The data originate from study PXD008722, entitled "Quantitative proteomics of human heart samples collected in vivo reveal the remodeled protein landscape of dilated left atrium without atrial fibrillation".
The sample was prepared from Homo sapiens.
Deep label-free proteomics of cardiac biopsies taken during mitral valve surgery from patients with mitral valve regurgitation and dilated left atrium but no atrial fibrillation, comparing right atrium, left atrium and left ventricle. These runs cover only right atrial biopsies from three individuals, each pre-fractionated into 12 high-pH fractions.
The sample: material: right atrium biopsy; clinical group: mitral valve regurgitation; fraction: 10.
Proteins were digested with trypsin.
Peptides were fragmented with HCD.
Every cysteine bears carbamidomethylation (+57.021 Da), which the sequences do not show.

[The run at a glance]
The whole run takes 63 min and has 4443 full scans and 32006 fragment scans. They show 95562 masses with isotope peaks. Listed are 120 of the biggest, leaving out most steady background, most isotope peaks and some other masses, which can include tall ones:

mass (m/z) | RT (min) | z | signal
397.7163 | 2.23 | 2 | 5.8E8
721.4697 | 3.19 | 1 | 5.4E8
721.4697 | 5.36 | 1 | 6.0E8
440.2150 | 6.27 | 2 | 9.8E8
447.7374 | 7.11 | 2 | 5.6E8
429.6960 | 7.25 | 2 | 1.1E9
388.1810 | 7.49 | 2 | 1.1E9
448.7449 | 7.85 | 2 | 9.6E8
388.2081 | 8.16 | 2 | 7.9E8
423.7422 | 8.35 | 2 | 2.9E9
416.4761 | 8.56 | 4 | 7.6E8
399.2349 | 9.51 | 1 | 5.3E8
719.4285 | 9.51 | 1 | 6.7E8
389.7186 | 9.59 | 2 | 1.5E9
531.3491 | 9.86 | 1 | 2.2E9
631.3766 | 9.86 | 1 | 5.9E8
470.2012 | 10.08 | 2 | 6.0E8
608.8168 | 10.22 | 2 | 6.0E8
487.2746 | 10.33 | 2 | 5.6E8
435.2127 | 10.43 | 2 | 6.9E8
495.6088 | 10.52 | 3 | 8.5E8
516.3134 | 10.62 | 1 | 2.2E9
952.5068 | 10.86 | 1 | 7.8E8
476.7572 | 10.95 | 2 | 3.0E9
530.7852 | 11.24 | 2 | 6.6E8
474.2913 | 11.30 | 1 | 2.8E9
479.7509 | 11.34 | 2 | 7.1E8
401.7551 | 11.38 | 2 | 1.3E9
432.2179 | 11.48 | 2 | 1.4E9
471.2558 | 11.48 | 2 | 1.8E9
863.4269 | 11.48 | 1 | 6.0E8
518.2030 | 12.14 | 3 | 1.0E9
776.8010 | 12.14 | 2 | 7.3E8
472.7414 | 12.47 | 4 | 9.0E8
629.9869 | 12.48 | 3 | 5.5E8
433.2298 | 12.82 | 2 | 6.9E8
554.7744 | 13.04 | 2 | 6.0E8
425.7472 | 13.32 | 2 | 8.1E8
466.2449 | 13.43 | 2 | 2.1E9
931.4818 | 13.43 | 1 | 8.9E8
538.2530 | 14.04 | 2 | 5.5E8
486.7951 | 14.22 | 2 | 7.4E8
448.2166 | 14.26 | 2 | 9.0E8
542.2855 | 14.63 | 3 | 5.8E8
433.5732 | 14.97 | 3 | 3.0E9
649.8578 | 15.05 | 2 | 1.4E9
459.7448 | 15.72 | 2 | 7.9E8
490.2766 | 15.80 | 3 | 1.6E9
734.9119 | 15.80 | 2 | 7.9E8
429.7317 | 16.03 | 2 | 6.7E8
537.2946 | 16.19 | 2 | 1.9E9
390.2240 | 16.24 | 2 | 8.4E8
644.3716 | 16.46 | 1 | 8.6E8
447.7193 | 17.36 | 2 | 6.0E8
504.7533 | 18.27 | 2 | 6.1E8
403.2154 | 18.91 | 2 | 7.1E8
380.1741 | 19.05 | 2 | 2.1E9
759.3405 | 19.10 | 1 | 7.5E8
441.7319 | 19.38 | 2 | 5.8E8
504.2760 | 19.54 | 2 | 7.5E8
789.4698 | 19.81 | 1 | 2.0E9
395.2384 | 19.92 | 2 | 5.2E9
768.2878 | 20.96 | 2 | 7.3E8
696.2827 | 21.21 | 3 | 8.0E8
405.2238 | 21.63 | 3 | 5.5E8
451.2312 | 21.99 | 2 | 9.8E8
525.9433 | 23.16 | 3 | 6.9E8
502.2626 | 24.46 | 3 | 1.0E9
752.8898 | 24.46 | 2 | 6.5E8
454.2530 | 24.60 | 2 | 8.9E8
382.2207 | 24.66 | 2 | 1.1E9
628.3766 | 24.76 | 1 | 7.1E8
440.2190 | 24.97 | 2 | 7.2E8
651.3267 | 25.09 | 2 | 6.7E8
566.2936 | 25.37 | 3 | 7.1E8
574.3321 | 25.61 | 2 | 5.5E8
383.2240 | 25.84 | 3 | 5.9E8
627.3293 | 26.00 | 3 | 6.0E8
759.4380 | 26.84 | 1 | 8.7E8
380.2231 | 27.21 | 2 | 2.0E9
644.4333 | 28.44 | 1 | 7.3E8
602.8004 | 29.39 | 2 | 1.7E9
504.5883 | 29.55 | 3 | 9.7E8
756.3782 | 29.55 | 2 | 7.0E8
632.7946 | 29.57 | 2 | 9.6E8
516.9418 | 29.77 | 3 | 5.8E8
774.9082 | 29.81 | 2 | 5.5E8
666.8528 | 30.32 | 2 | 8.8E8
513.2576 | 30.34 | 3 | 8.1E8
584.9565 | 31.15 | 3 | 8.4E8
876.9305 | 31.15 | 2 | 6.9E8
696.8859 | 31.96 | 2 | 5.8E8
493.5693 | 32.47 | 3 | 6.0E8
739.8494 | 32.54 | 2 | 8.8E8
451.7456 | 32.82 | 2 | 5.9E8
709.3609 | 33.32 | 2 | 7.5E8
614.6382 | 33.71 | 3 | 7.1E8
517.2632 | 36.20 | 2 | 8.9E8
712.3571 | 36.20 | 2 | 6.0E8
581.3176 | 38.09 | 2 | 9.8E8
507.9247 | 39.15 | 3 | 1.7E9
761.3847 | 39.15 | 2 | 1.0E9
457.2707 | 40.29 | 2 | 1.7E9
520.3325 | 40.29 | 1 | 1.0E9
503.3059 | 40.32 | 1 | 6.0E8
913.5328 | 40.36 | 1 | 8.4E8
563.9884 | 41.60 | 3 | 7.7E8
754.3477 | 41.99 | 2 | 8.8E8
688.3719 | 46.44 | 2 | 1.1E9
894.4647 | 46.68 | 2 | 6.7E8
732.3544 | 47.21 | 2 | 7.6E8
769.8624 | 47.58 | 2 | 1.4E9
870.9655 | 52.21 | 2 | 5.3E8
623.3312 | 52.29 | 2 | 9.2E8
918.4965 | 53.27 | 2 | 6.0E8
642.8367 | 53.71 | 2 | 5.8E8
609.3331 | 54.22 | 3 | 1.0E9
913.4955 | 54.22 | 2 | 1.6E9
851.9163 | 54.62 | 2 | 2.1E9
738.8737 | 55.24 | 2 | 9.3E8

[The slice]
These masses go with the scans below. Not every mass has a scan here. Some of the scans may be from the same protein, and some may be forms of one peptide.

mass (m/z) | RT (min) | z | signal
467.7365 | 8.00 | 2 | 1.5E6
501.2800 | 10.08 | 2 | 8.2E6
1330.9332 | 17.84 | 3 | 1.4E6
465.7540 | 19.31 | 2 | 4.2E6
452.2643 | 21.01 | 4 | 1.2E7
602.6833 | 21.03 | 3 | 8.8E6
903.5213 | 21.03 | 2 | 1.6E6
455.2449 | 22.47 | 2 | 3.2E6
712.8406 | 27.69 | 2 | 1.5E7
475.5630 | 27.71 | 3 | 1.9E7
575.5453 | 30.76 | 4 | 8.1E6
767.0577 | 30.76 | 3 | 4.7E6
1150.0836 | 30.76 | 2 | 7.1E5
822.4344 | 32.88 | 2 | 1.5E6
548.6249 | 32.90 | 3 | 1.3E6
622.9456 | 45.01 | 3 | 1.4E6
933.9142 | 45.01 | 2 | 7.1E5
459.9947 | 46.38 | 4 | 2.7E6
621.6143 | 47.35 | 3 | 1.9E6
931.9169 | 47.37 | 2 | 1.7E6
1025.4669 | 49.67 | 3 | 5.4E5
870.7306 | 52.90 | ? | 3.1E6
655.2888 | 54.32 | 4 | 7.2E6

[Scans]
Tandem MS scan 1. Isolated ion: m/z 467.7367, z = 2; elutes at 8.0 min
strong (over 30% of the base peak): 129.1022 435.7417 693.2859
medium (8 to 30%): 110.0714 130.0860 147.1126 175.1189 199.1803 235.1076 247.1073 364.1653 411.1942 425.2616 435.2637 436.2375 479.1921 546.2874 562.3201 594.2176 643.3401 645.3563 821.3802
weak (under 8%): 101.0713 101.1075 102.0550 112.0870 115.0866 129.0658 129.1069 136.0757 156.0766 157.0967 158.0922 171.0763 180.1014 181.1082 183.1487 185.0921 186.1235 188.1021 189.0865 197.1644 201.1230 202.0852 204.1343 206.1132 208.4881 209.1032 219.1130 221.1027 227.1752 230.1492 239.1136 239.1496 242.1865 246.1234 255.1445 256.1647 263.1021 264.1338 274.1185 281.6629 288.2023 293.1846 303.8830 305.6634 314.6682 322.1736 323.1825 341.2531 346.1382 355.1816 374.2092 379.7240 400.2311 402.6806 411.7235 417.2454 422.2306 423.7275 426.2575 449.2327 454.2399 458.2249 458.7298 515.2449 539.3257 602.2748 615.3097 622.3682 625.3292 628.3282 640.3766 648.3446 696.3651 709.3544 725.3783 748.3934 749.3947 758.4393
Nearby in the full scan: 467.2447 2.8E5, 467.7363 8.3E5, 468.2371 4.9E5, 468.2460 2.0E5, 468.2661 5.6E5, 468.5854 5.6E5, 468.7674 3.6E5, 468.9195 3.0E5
Ion assignments: y_1 +K = 147.1126, y_2 +G = 204.1343, y_3 +C = 364.1653, y_4 +D = 479.1921, y_5 +D = 594.2176, y_6 +V = 693.2859, y_7 +K = 821.3802, y_7^2+ = 411.1942, b_2 +IK = 242.1865, b_3 +V = 341.2531, y_1-18 = 129.1022, y_1-17 = 130.0860, y_2-18 = 186.1235, y_7-17^2+ = 402.6806, parent-18^2+ = 458.7298, internal KVDD = 458.2249, imm(K) = 101.1075
What it could be:
* IKVDDCGK (prob. 99%)
Protein: DOMON domain-containing protein FRRS1L (FRRS1L, Q9P0K9)
Further peaks fit a co-eluting peptide: LLM(ox)HHIR (2+), giving y_1 = 175.1189, b_2 = 227.1752, y_2 = 288.2023, b_3 = 374.2092, y_3 = 425.2616, y_4 = 562.3201, y_5 = 709.3544

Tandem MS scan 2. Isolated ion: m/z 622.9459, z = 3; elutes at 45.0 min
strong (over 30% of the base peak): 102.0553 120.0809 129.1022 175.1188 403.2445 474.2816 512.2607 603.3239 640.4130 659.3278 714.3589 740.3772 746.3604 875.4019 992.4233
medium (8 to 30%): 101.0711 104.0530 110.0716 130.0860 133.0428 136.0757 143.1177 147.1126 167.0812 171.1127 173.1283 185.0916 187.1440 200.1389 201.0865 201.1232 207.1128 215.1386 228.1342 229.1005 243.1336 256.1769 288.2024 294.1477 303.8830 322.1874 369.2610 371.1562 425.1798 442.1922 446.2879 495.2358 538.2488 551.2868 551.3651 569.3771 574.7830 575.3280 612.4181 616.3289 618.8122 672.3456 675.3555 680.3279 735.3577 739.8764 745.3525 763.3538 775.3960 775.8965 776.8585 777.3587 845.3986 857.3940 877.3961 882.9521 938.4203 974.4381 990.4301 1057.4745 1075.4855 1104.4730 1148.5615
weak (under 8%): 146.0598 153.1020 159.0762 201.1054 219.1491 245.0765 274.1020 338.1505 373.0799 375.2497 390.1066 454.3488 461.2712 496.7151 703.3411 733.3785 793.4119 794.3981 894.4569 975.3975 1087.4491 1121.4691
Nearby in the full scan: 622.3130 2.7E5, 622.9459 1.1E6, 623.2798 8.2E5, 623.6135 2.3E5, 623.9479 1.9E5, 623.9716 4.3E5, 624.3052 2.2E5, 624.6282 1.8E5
Ion assignments: y_1 +R = 175.1188, y_2 +F = 322.1874, y_3 +W(kyn) = 512.2607, y_4 +F = 659.3278, y_5 +S = 746.3604, y_6 +E = 875.4019, y_7 +D = 990.4301, y_8 +N = 1104.4730, b_2 +RV = 256.1769, b_3 +F = 403.2445, b_4 +A = 474.2816, b_5 +E = 603.3239, b_6 +C = 763.3538, b_7 +N = 877.3961, b_8 +D = 992.4233, b_8^2+ = 496.7151, b_9 +E = 1121.4691, y_3-17 = 495.2358, y_6-18 = 857.3940, y_8-17 = 1087.4491, b_2-17^2+ = 120.0809, b_8-17 = 975.3975, a_3 = 375.2497, a_4 = 446.2879, a_5 = 575.3280, a_6 = 735.3577, internal AE = 201.0865, internal DE = 245.0765, internal FW(kyn) = 338.1505, internal CND = 390.1066, internal SFW(kyn) = 425.1798, imm(E) = 102.0553, imm(C(cam)) = 133.0428
What it could be:
* RVFAECNDESFW(kyn)FR (prob. 90%)
Protein: OCIA domain-containing protein 1 (OCIAD1, Q9NX40)

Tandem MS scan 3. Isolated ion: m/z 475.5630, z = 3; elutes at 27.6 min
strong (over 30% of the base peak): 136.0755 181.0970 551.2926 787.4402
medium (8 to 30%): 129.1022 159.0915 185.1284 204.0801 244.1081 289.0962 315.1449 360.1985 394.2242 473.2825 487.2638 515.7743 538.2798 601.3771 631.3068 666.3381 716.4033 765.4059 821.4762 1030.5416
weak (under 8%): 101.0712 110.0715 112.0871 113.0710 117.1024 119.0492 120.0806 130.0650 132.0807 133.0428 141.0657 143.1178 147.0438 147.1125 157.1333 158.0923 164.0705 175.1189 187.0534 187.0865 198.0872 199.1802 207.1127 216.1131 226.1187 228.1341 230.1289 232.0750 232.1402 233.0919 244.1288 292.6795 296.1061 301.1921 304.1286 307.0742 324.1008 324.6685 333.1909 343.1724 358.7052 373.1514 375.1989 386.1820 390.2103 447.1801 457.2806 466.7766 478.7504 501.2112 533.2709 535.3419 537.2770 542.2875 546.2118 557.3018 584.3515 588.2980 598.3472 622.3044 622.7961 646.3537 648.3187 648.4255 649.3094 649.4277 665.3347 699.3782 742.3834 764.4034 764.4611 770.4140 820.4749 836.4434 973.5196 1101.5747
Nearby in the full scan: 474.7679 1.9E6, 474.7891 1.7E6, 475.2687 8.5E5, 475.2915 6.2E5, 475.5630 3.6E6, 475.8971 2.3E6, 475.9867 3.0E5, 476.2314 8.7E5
Ion assignments: y_1 +R = 175.1189, y_2 +G = 232.1402, y_3 +Q = 360.1985, y_4 +I = 473.2825, y_5 +K = 601.3771, y_5^2+ = 301.1921, y_6 +D = 716.4033, y_6^2+ = 358.7052, y_7 +A = 787.4402, y_7^2+ = 394.2242, y_8 +W = 973.5196, y_8^2+ = 487.2638, y_9 +G = 1030.5416, y_9^2+ = 515.7743, y_10 +A = 1101.5747, y_10^2+ = 551.2926, y_11^2+ +C = 631.3068, b_2 +YC = 324.1008, y_1-17 = 158.0923, y_3-17 = 343.1724, y_5-17 = 584.3515, y_5-17^2+ = 292.6795, y_6-17 = 699.3782, y_7-17 = 770.4140, y_8-17^2+ = 478.7504, y_10-18^2+ = 542.2875, y_11-18^2+ = 622.3044, y_11-17^2+ = 622.7961, a_2 = 296.1061, internal CA-28 = 204.0801, internal GW-28 = 216.1131, internal CA = 232.0750, internal GW = 244.1081, internal DK = 244.1288, internal CAG = 289.0962, internal AGW = 315.1449, internal WAD = 373.1514, internal AGWA = 386.1820, imm(Q) = 101.0712, imm(R-17) = 112.0871, imm(C(cam)) = 133.0428, imm(Y) = 136.0755, imm(W) = 159.0915
What it could be:
* YCAGWADKIQGR (prob. 99%)
Protein: Aldehyde dehydrogenase 1A1 (ALDH1A1, P00352)

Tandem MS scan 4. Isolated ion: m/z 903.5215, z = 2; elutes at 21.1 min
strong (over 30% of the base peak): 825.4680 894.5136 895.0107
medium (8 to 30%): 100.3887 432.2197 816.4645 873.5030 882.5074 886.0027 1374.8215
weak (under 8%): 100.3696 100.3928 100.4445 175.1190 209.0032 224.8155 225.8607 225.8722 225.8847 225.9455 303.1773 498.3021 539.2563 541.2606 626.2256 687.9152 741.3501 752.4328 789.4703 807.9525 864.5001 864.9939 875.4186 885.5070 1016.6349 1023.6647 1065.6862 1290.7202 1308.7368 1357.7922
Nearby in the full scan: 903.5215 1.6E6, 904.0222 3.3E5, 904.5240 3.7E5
Ion assignments: y_1 +R = 175.1190, y_2 +Q = 303.1773, y_3 +E = 432.2197, y_6 +PPD = 741.3501, y_11 = 1308.7368, y_14^2+ +IVE = 825.4680, b_4 = 498.3021, b_9 = 1065.6862, b_12 +PPD = 1374.8215, b_12^2+ = 687.9152, b_13^2+ +E = 752.4328, b_14^2+ +Q = 816.4645, y_11-18 = 1290.7202, b_12-17 = 1357.7922, b_14-17^2+ = 807.9525, parent-18^2+ = 894.5136, parent-17^2+ = 895.0107
What it could be:
* RIVEGILKRPPDEQR (prob. 90%)
Protein: Elongin-B (ELOB, Q15370)

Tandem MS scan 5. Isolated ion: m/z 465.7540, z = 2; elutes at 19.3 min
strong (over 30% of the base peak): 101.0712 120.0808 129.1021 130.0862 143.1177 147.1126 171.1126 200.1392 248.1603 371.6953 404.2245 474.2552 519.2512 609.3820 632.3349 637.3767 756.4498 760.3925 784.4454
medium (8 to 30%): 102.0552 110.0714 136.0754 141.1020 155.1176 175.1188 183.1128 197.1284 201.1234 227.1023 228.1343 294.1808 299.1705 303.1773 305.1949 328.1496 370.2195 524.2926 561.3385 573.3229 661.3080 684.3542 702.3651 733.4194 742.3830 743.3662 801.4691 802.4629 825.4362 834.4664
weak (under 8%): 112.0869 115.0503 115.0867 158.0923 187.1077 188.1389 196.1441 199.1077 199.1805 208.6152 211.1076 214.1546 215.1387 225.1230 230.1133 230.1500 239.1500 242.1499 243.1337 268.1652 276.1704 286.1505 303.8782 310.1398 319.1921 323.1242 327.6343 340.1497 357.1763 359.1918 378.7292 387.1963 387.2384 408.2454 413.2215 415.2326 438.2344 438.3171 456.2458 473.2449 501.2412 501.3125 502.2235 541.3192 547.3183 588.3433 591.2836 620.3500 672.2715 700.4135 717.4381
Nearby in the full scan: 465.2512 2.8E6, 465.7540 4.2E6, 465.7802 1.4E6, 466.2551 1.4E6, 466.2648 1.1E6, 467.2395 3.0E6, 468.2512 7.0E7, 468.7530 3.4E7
Ion assignments: y_1 +R = 175.1188, y_2 +Q = 303.1773, y_3 +T = 404.2245, y_4 +D = 519.2512, y_5 +L = 632.3349, y_6 +Q = 760.3925, b_2 +GL = 171.1126, b_3 +Q = 299.1705, y_1-17 = 158.0923, y_2-17 = 286.1505, y_3-17 = 387.1963, y_4-18 = 501.2412, y_4-17 = 502.2235, y_6-18 = 742.3830, y_6-17 = 743.3662, y_6-18^2+ = 371.6953, a_2 = 143.1177, internal QLD = 357.1763, imm(Q) = 101.0712, imm(R-17) = 112.0869
What it could be:
* GLQLDTQR (prob. 99%)
Protein: Protein MTSS 1 (MTSS1, O43312)

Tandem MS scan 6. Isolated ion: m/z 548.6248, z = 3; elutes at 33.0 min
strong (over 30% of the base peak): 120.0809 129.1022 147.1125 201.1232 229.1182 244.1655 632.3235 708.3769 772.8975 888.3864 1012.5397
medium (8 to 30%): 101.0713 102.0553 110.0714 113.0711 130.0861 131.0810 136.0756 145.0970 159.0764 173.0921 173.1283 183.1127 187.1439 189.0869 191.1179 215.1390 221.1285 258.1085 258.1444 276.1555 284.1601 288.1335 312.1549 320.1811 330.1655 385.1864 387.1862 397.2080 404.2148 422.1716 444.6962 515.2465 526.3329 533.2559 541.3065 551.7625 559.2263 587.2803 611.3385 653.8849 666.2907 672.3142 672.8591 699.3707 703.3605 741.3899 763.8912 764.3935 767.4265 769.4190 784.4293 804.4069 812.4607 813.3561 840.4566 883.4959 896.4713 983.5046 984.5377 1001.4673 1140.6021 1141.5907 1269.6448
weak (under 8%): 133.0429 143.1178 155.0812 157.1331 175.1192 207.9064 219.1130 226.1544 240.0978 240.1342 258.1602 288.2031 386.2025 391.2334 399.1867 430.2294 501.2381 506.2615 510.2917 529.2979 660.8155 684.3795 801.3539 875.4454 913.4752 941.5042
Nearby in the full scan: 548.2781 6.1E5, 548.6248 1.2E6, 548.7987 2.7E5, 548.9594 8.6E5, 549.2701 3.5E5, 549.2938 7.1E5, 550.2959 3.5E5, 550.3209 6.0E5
Ion assignments: y_1 +K = 147.1125, y_2 +E = 276.1555, y_3 +Q = 404.2148, y_4 +E = 533.2559, y_5 +V = 632.3235, y_6 +A = 703.3605, y_7 +T = 804.4069, y_8 +A = 875.4454, y_12^2+ = 672.8591, y_13^2+ +A = 708.3769, y_14^2+ +E = 772.8975, b_2 +VE = 229.1182, b_7 = 769.4190, b_8 +A = 840.4566, b_9 +T = 941.5042, b_10 +A = 1012.5397, y_1-18 = 129.1022, y_1-17 = 130.0861, y_2-18 = 258.1444, y_3-18 = 386.2025, y_3-17 = 387.1862, y_4-18 = 515.2465, y_13-18^2+ = 699.3707, y_14-18^2+ = 763.8912, a_2 = 201.1232, a_8 = 812.4607, internal AT-28 = 145.0970, internal AT-18 = 155.0812, internal AT = 173.0921, internal EQ-18 = 240.0978, internal EQ = 258.1085, imm(Q) = 101.0713, imm(E) = 102.0553, y_14-18^2+ 13C = 764.3935
What it could be:
* VEALREAATAVEQEK (prob. 99%)
Protein: BAG family molecular chaperone regulator 2 (BAG2, O95816)

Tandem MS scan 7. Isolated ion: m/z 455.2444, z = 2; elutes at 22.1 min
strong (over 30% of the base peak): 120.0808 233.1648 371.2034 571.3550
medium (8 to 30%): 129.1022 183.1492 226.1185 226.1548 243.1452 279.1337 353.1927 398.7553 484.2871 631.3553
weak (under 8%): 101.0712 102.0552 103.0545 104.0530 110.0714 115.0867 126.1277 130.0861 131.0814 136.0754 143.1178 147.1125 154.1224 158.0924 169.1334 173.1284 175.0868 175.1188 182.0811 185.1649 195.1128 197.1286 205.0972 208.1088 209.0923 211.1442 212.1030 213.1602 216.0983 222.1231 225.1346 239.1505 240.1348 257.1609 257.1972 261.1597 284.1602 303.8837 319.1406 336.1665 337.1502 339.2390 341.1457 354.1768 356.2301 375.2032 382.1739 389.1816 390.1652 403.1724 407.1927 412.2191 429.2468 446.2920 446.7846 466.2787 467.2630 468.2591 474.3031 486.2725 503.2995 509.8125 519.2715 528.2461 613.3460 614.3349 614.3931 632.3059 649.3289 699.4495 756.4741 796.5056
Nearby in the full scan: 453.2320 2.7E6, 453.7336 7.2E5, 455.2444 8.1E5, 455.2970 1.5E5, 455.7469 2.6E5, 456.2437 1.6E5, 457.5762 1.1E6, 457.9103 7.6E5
Ion assignments: y_1 +Y = 182.0811, y_2 +P = 279.1337, y_3 +Q = 407.1927, y_5 +NK = 649.3289, b_2 +FL = 261.1597, b_3 +N = 375.2032, b_4 +K = 503.2995, b_5 +Q = 631.3553, y_3-18 = 389.1816, y_3-17 = 390.1652, y_5-17 = 632.3059, b_4-17 = 486.2725, b_5-18 = 613.3460, b_5-17 = 614.3349, a_2 = 233.1648, internal QP = 226.1185, internal NK = 243.1452, internal KQ = 257.1609, internal LNK = 356.2301, internal NKQ = 371.2034, internal NKQP = 468.2591, internal LNKQ = 484.2871, imm(Q) = 101.0712, imm(F) = 120.0808, imm(Y) = 136.0754
What it could be:
* FLNKQPY (prob. 99%)
Protein: Lysosomal protective protein (CTSA, P10619)

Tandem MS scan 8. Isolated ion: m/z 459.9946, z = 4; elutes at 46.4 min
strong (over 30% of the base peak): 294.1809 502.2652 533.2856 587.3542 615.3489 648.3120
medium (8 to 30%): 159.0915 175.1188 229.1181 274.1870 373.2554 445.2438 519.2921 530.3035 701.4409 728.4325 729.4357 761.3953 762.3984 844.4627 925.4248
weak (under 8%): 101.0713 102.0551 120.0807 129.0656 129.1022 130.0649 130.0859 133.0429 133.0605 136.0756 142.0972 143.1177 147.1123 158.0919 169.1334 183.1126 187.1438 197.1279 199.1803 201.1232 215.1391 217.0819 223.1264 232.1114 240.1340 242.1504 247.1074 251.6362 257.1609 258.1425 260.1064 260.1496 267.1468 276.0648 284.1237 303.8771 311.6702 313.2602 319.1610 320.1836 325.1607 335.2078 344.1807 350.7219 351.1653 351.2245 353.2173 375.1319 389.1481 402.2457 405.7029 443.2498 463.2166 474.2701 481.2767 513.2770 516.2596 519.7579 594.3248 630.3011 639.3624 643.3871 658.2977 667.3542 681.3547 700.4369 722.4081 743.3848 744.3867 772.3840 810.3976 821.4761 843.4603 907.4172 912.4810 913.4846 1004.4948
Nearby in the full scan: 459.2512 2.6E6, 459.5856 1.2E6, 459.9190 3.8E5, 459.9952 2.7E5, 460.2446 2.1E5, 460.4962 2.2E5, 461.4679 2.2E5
Ion assignments: y_1 +K = 147.1123, y_3 +GD = 319.1610, y_5 +FK = 594.3248, y_6 +S = 681.3547, y_7 +E = 810.3976, y_7^2+ = 405.7029, y_8 +D = 925.4248, y_8^2+ = 463.2166, y_9^2+ +L = 519.7579, b_2 +EK = 258.1425, y_1-18 = 129.1022, y_1-17 = 130.0859, y_8-18 = 907.4172, b_2-18 = 240.1340, b_3-18 = 353.2173, b_4-18 = 481.2767, b_5-18 = 667.3542, a_1 = 102.0551, imm(Q) = 101.0713, imm(F) = 120.0807, imm(W) = 159.0915
What it could be:
* EKLQWLLDESFKGDK as its M+1 isotope (prob. 90%)
Protein: Endoplasmic reticulum aminopeptidase 1 (ERAP1, Q9NZ08)

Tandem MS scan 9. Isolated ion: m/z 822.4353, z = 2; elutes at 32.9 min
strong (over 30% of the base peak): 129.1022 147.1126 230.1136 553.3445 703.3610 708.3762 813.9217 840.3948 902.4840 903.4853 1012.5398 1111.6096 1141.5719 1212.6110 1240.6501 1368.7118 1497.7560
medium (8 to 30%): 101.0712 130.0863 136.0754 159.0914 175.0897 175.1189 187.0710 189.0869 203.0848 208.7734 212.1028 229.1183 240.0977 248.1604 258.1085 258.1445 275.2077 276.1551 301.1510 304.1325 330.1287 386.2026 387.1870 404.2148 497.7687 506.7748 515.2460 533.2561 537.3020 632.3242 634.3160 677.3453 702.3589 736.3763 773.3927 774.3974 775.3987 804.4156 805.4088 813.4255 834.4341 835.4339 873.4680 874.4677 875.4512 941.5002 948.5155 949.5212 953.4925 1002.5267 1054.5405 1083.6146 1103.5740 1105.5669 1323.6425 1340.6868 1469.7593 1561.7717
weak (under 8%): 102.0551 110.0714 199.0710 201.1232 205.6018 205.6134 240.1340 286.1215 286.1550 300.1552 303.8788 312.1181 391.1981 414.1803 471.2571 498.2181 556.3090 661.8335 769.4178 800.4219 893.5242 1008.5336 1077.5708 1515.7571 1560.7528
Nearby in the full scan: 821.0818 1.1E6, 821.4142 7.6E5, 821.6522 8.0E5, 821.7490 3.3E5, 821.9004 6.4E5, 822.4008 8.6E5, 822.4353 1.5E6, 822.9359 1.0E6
Same neutral mass as scan 6, at another charge and at about the same time. Recurring here: scan 6's y_2, y_3, y_4, y_5, y_6, y_7, y_8 and y_13^2+.
Ion assignments: y_1 +K = 147.1126, y_2 +E = 276.1551, y_3 +Q = 404.2148, y_4 +E = 533.2561, y_5 +V = 632.3242, y_6 +A = 703.3610, y_7 +T = 804.4156, y_8 +A = 875.4512, y_13^2+ = 708.3762, b_2 +VE = 229.1183, b_3 +A = 300.1552, b_7 = 769.4178, b_9 +AT = 941.5002, b_9^2+ = 471.2571, b_10 +A = 1012.5398, b_10^2+ = 506.7748, b_11 +V = 1111.6096, b_11^2+ = 556.3090, b_12 +E = 1240.6501, b_13 +Q = 1368.7118, b_14 +E = 1497.7560, y_1-18 = 129.1022, y_1-17 = 130.0863, y_2-18 = 258.1445, y_3-18 = 386.2026, y_3-17 = 387.1870, y_4-18 = 515.2460, b_10-18^2+ = 497.7687, a_2 = 201.1232, a_11 = 1083.6146, a_14 = 1469.7593, parent-18^2+ = 813.4255, parent-17^2+ = 813.9217, internal EQ-28 = 230.1136, internal EQ-18 = 240.0977, internal EQ = 258.1085, imm(Q) = 101.0712, imm(E) = 102.0551
What it could be:
* VEALREAATAVEQEK (prob. 99%)
Protein: BAG family molecular chaperone regulator 2 (BAG2, O95816)

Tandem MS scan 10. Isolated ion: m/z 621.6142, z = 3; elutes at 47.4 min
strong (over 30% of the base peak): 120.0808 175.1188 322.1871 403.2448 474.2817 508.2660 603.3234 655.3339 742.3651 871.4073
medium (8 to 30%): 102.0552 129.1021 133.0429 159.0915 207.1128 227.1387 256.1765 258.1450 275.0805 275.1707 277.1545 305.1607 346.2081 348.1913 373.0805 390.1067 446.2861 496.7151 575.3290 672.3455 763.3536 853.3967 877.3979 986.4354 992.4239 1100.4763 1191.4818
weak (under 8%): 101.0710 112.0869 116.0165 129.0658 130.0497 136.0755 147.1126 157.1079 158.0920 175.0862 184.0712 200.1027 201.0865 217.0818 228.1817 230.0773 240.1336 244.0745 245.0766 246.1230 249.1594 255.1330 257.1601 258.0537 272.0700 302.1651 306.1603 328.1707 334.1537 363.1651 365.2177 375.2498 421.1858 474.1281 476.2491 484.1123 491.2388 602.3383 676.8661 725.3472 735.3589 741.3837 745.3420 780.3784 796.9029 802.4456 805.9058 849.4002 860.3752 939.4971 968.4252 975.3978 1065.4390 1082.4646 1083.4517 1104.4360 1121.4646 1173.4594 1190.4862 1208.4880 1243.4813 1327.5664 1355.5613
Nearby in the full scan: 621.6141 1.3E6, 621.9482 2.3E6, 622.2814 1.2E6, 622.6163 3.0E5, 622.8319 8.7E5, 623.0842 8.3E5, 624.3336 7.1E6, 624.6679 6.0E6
Compared with scan 2, the neutral mass is about 4.00 Da lighter. Shared peaks include that scan's b_5, b_6, b_7, b_8, b_8^2+, b_9, y_1 and y_2. Shifted by that mass: that scan's y_3 to 508.2660, y_4 to 655.3339, y_5 to 742.3651, y_6 to 871.4073, y_7 to 986.4354.
Ion assignments: y_1 +R = 175.1188, y_2 +F = 322.1871, y_3 +W = 508.2660, y_4 +F = 655.3339, y_4^2+ = 328.1707, y_5 +S = 742.3651, y_6 +E = 871.4073, y_7 +D = 986.4354, y_8 +N = 1100.4763, b_2 +RV = 256.1765, b_3 +F = 403.2448, b_4 +A = 474.2817, b_5 +E = 603.3234, b_5^2+ = 302.1651, b_6 +C = 763.3536, b_7 +N = 877.3979, b_8 +D = 992.4239, b_8^2+ = 496.7151, b_9 +E = 1121.4646, b_10 +S = 1208.4880, b_11 +F = 1355.5613, y_1-18 = 157.1079, y_1-17 = 158.0920, y_2-17 = 305.1607, y_3-17 = 491.2388, y_3-17^2+ = 246.1230, y_6-18 = 853.3967, y_7-18 = 968.4252, y_8-18 = 1082.4646, y_8-17 = 1083.4517, y_9-17 = 1243.4813, b_2-17^2+ = 120.0808, b_6-18 = 745.3420, b_7-17 = 860.3752, b_8-17 = 975.3978, b_9-17 = 1104.4360, b_10-18 = 1190.4862, b_10-17 = 1191.4818, a_2 = 228.1817, a_3 = 375.2498, a_4 = 446.2861, a_5 = 575.3290, a_6 = 735.3589, a_7 = 849.4002, a_11 = 1327.5664, internal AE = 201.0865, internal ES = 217.0818, internal ND = 230.0773, internal DE = 245.0766, internal CN = 275.0805, internal FW-28 = 306.1603, internal FW = 334.1537, internal CND = 390.1067, internal SFW = 421.1858, imm(E) = 102.0552, imm(R-17) = 112.0869, imm(C(cam)) = 133.0429, imm(W) = 159.0915
What it could be:
* RVFAECNDESFWFR (prob. 99%)
Protein: OCIA domain-containing protein 1 (OCIAD1, Q9NX40)

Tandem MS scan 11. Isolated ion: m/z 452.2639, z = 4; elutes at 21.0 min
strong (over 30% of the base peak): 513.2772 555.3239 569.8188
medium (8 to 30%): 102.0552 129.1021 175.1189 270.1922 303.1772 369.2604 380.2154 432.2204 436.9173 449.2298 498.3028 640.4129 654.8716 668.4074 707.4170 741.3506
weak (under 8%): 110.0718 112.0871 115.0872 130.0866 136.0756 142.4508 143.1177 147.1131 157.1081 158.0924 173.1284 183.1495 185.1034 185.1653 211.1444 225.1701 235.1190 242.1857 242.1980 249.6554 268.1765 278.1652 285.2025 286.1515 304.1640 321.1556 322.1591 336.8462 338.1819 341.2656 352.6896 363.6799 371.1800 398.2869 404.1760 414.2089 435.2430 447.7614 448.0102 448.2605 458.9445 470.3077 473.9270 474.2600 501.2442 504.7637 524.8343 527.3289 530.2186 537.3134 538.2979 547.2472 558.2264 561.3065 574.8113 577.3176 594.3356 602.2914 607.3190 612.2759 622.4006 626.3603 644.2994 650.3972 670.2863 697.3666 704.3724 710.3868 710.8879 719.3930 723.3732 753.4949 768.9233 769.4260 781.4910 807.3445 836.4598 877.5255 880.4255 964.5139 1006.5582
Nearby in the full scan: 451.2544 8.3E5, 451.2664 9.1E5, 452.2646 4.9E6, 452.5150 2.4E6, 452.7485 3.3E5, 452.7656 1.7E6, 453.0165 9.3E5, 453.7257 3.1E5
The same neutral mass as scan 4, at another charge and at about the same time. Shared peaks include scan 4's b_4, y_1, y_2, y_3 and y_6.
Ion assignments: y_1 +R = 175.1189, y_2 +Q = 303.1772, y_3 +E = 432.2204, y_4 +D = 547.2472, y_5 +P = 644.2994, y_6 +P = 741.3506, y_6^2+ = 371.1800, y_7^2+ +R = 449.2298, y_8^2+ +K = 513.2772, y_9^2+ +L = 569.8188, y_9^3+ = 380.2154, y_10^2+ +I = 626.3603, y_11^2+ +G = 654.8716, y_11^3+ = 436.9173, y_12^2+ +E = 719.3930, y_13^2+ +V = 768.9233, b_2 +RI = 270.1922, b_3 +V = 369.2604, b_4 +E = 498.3028, b_4^2+ = 249.6554, b_5 +G = 555.3239, b_5^2+ = 278.1652, b_6 +I = 668.4074, b_7 +L = 781.4910, b_12^3+ = 458.9445, y_1-18 = 157.1081, y_1-17 = 158.0924, y_2-17 = 286.1515, y_3-18 = 414.2089, y_4-17 = 530.2186, y_7-17 = 880.4255, y_8-17^2+ = 504.7637, y_9-17^2+ = 561.3065, y_12-18^2+ = 710.3868, b_5-18 = 537.3134, b_5-17 = 538.2979, b_6-18 = 650.3972, b_9-17^2+ = 524.8343, a_2 = 242.1980, a_3 = 341.2656, a_4 = 470.3077, a_5 = 527.3289, a_6 = 640.4129, a_7 = 753.4949, parent-18^4+ = 447.7614, parent-17^4+ = 448.0102, internal LK = 242.1857, internal KR = 285.2025, internal LKR = 398.2869, imm(E) = 102.0552, imm(R-17) = 112.0871, parent-17^4+ 13C = 448.2605, y_12-18^2+ 13C = 710.8879, y_13^2+ 13C = 769.4260
What it could be:
* RIVEGILKRPPDEQR (prob. 99%)
Protein: Elongin-B (ELOB, Q15370)

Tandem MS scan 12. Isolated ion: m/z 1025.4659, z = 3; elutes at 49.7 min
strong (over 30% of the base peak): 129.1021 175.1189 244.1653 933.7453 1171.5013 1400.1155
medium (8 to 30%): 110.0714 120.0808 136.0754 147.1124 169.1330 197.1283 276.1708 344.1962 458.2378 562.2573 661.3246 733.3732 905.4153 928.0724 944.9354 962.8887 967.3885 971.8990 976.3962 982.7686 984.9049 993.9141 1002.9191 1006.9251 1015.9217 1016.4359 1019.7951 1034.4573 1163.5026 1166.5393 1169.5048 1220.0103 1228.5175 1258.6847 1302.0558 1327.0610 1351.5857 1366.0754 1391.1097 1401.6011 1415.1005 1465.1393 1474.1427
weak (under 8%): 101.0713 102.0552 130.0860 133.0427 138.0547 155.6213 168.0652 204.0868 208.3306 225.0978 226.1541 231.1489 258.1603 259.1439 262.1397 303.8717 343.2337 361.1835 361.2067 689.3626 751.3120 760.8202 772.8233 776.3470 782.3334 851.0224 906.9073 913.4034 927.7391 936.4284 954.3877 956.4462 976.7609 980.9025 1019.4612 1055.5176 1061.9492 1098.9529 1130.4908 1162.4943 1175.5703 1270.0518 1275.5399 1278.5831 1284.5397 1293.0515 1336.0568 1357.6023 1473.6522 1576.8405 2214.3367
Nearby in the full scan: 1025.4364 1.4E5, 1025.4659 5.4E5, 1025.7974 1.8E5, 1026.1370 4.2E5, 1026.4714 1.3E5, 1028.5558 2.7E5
Ion assignments: y_1 +K = 147.1124, y_2 +D = 262.1397, y_3 +V = 361.2067, y_6 +KED = 733.3732, y_8 +GD = 905.4153, y_9 +E = 1034.4573, y_10 +E = 1163.5026, y_21^2+ = 1228.5175, y_22^2+ +F = 1302.0558, y_23^2+ +V = 1351.5857, y_24^2+ +P = 1400.1155, y_24^3+ = 933.7453, y_25^2+ +F = 1473.6522, y_25^3+ = 982.7686, b_2 +KF = 276.1708, b_15^2+ = 906.9073, b_16^2+ +V = 956.4462, b_20^2+ = 1171.5013, b_23^2+ +KED = 1357.6023, y_1-18 = 129.1021, y_1-17 = 130.0860, y_9-18 = 1016.4359, y_21-17^2+ = 1220.0103, y_22-18^2+ = 1293.0515, y_24-18^2+ = 1391.1097, y_25-17^2+ = 1465.1393, b_2-18 = 258.1603, b_2-17 = 259.1439, b_20-18^2+ = 1162.4943, parent-18^3+ = 1019.4612, parent-17^3+ = 1019.7951, internal FPV = 344.1962, internal VFN = 361.1835, internal PVFN = 458.2378, imm(Q) = 101.0713, imm(E) = 102.0552, imm(F) = 120.0808, imm(C(cam)) = 133.0427, y_25^2+ 13C = 1474.1427
What it could be:
* KFPVFNPATEEELCQVEEGDKEDVDK with a sodium ion in place of a proton (+21.982 Da); the site is not settled (prob. 90%)
Protein: Aldehyde dehydrogenase 1A1 (ALDH1A1, P00352)

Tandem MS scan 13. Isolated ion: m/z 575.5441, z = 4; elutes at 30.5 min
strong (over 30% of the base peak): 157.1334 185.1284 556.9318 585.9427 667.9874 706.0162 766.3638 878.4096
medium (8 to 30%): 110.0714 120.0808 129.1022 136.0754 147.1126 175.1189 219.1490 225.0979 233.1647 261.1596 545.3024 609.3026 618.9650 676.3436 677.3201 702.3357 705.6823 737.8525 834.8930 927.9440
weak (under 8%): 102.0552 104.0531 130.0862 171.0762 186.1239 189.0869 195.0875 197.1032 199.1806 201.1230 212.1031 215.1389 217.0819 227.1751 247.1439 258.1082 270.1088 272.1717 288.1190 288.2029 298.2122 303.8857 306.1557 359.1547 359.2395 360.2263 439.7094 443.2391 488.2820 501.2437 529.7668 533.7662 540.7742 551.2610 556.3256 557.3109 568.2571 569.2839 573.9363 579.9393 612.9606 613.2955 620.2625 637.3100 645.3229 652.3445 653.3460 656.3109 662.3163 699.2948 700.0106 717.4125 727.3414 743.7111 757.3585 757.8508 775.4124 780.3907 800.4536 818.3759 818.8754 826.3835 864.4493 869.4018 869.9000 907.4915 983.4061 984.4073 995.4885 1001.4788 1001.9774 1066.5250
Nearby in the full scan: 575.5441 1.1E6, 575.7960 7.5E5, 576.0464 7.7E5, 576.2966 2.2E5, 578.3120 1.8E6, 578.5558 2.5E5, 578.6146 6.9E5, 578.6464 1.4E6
Ion assignments: y_1 +R = 175.1189, y_3 +LA = 359.2395, y_4 +E = 488.2820, y_6 +YE = 780.3907, y_9^2+ +SGR = 540.7742, y_10^2+ +H = 609.3026, y_12^2+ +GE = 702.3357, y_13^2+ +A = 737.8525, y_14^2+ +G = 766.3638, y_15^2+ +H = 834.8930, y_15^3+ = 556.9318, y_16^2+ +S = 878.4096, y_16^3+ = 585.9427, y_17^2+ +V = 927.9440, y_17^3+ = 618.9650, y_18^2+ +F = 1001.4788, y_18^3+ = 667.9874, y_18^4+ = 501.2437, y_19^3+ +I = 705.6823, b_2 +AL = 185.1284, b_3 +I = 298.2122, y_14-18^2+ = 757.3585, y_14-17^2+ = 757.8508, y_15-17^2+ = 826.3835, y_16-18^2+ = 869.4018, y_16-17^2+ = 869.9000, a_2 = 157.1334, internal HG = 195.0875, internal SH-28 = 197.1032, internal LI-28 = 199.1806, internal FV-28 = 219.1490, internal SH = 225.0979, internal LI = 227.1751, internal IF-28 = 233.1647, internal FV = 247.1439, internal AGE = 258.1082, internal IF = 261.1596, internal IFV = 360.2263, imm(E) = 102.0552, imm(H) = 110.0714, imm(F) = 120.0808, imm(Y) = 136.0754, y_19^3+ 13C = 706.0162, y_18^2+ 13C = 1001.9774
What it could be:
* ALIFVSHGAGEHSGRYEELAR (prob. 99%)
Protein: Monoglyceride lipase (MGLL, Q99685)

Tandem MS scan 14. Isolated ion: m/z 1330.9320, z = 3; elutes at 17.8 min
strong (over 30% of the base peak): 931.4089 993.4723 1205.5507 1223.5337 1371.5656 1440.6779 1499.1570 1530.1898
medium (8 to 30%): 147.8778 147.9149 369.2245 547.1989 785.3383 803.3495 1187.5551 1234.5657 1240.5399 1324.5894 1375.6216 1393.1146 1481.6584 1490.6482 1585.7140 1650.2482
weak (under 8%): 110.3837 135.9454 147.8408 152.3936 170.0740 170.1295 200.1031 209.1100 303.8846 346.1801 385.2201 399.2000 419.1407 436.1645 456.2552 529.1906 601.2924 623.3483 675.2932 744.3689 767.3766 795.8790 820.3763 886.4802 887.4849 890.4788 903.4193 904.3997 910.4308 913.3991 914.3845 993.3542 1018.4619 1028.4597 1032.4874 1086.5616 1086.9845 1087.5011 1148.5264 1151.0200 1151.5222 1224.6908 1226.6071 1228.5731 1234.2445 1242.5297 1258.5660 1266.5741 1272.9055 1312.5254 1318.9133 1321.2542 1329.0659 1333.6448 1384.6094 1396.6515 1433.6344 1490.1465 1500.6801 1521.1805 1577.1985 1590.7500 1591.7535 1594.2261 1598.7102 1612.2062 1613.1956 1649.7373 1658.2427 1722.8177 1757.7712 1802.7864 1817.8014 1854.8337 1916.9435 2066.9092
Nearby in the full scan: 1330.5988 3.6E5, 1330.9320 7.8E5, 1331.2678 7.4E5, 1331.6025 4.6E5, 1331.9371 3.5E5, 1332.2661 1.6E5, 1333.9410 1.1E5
Ion assignments: y_3 +PPR = 369.2245, y_4 +S = 456.2552, y_7 +SSH = 767.3766, y_9 +PE = 993.4723, y_11 +PD = 1205.5507, y_12 +K = 1333.6448, y_15 +GAE = 1590.7500, y_15^2+ = 795.8790, y_17^2+ +TQ = 910.4308, y_19^2+ +SE = 1018.4619, y_20^2+ +H = 1086.9845, y_21^2+ +Q = 1151.0200, y_23^2+ +SQ = 1258.5660, y_25^2+ +SF = 1375.6216, y_27^2+ +PN(deam) = 1481.6584, y_28^2+ +P = 1530.1898, y_29^2+ +Q = 1594.2261, y_30^2+ +Q = 1658.2427, b_4 = 419.1407, b_5 +Q = 547.1989, b_6 +K = 675.2932, b_7 +Q = 803.3495, b_8 +Q = 931.4089, b_9 +P = 1028.4597, b_11 +PN(deam) = 1240.5399, b_16 = 1817.8014, b_24^2+ = 1329.0659, b_25^2+ +K = 1393.1146, b_27^2+ +PD = 1499.1570, b_29^2+ +PE = 1612.2062, y_28-18^2+ = 1521.1805, y_29-17^2+ = 1585.7140, y_30-17^2+ = 1649.7373, b_5-18 = 529.1906, b_7-18 = 785.3383, b_8-18 = 913.3991, b_8-17 = 914.3845, b_25-17^2+ = 1384.6094, b_27-18^2+ = 1490.1465, b_27-17^2+ = 1490.6482, a_8 = 903.4193, parent-18^3+ = 1324.5894, internal QKQ = 385.2201, y_21^2+ 13C = 1151.5222, y_15 13C = 1591.7535, y_30-17^2+ 13C = 1650.2482
What it could be:
* SSDEQKQQPPN(deam)SFSQQHSETQGAEKPDPESSHSPPR as its M+1 isotope (prob. 90%)
Protein: Ubiquinone biosynthesis protein COQ9, mitochondrial (COQ9, O75208)

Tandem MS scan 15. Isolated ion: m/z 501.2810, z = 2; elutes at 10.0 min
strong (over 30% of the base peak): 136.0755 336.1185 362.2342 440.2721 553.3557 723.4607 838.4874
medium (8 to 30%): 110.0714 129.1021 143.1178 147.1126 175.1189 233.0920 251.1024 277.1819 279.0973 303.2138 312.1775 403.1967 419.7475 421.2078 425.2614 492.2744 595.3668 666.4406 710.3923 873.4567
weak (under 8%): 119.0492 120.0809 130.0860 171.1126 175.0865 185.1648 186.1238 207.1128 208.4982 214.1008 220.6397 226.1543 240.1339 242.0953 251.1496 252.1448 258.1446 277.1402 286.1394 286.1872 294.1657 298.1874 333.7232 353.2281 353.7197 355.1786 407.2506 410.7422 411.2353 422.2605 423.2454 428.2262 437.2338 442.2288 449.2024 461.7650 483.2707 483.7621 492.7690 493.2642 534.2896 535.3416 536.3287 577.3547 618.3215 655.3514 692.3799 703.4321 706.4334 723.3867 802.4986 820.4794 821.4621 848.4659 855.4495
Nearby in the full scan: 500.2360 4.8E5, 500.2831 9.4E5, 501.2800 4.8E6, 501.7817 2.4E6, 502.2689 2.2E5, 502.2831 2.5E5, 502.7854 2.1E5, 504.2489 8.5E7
Ion assignments: y_1 +K = 147.1126, y_2 +R = 303.2138, y_3 +H = 440.2721, y_4 +I = 553.3557, y_4^2+ = 277.1819, y_5 +L = 666.4406, y_5^2+ = 333.7232, y_6 +G = 723.4607, y_6^2+ = 362.2342, y_7 +N(deam) = 838.4874, y_7^2+ = 419.7475, b_2 +YN(deam) = 279.0973, b_3 +G = 336.1185, b_4 +L = 449.2024, b_7 +IHR = 855.4495, b_7^2+ = 428.2262, y_1-18 = 129.1021, y_1-17 = 130.0860, y_2-17 = 286.1872, y_3-18 = 422.2605, y_3-17 = 423.2454, y_4-18 = 535.3416, y_4-17 = 536.3287, y_6-17 = 706.4334, y_6-17^2+ = 353.7197, y_7-17 = 821.4621, y_7-17^2+ = 411.2353, a_2 = 251.1024, a_4 = 421.2078, parent-18^2+ = 492.2744, parent-17^2+ = 492.7690, internal GL-28 = 143.1178, internal GL = 171.1126, internal IH = 251.1496, internal N(deam)GL = 286.1394, internal HR = 294.1657, internal IHR = 407.2506, imm(H) = 110.0714, imm(Y) = 136.0755
What it could be:
* YN(deam)GLIHRK (prob. 99%)
Protein: Large ribosomal subunit protein eL28 (RPL28, P46779)

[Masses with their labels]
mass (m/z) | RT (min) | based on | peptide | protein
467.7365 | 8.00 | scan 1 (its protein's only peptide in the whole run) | IKVDDCGK | FRRS1L (rests on one peptide)
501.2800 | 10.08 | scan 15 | YN(deam)GLIHRK | RPL28
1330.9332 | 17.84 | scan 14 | SSDEQKQQPPN(deam)SFSQQHSETQGAEKPDPESSHSPPR as its M+1 isotope | COQ9
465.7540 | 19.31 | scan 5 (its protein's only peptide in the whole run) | GLQLDTQR | MTSS1 (rests on one peptide)
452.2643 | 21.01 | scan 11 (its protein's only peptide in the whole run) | RIVEGILKRPPDEQR | ELOB (rests on one peptide)
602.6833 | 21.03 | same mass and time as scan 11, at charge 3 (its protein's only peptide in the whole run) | RIVEGILKRPPDEQR | ELOB (rests on one peptide)
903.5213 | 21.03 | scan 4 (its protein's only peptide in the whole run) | RIVEGILKRPPDEQR | ELOB (rests on one peptide)
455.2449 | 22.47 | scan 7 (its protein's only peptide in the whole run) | FLNKQPY | CTSA (rests on one peptide)
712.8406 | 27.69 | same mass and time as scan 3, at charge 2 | YCAGWADKIQGR | ALDH1A1
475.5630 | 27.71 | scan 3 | YCAGWADKIQGR | ALDH1A1
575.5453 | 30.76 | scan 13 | ALIFVSHGAGEHSGRYEELAR | MGLL
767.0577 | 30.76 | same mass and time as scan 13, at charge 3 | ALIFVSHGAGEHSGRYEELAR | MGLL
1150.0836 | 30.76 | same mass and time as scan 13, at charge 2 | ALIFVSHGAGEHSGRYEELAR | MGLL
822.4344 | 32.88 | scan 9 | VEALREAATAVEQEK | BAG2
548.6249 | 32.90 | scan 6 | VEALREAATAVEQEK | BAG2
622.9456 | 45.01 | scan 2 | RVFAECNDESFW(kyn)FR | OCIAD1
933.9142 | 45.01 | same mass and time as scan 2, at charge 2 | RVFAECNDESFW(kyn)FR | OCIAD1
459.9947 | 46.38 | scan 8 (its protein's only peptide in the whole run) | EKLQWLLDESFKGDK as its M+1 isotope | ERAP1 (rests on one peptide)
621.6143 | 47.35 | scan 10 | RVFAECNDESFWFR | OCIAD1
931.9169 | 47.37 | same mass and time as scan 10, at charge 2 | RVFAECNDESFWFR | OCIAD1
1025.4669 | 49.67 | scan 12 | KFPVFNPATEEELCQVEEGDKEDVDK with a sodium ion in place of a proton (+21.982 Da); the site is not settled | ALDH1A1
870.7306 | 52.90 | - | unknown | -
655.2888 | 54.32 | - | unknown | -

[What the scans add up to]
- Scans 3 and 12: 2 peptides of Aldehyde dehydrogenase 1A1 (ALDH1A1, P00352). These scans cover residues 37-62 and 132-143 of its 501 residues.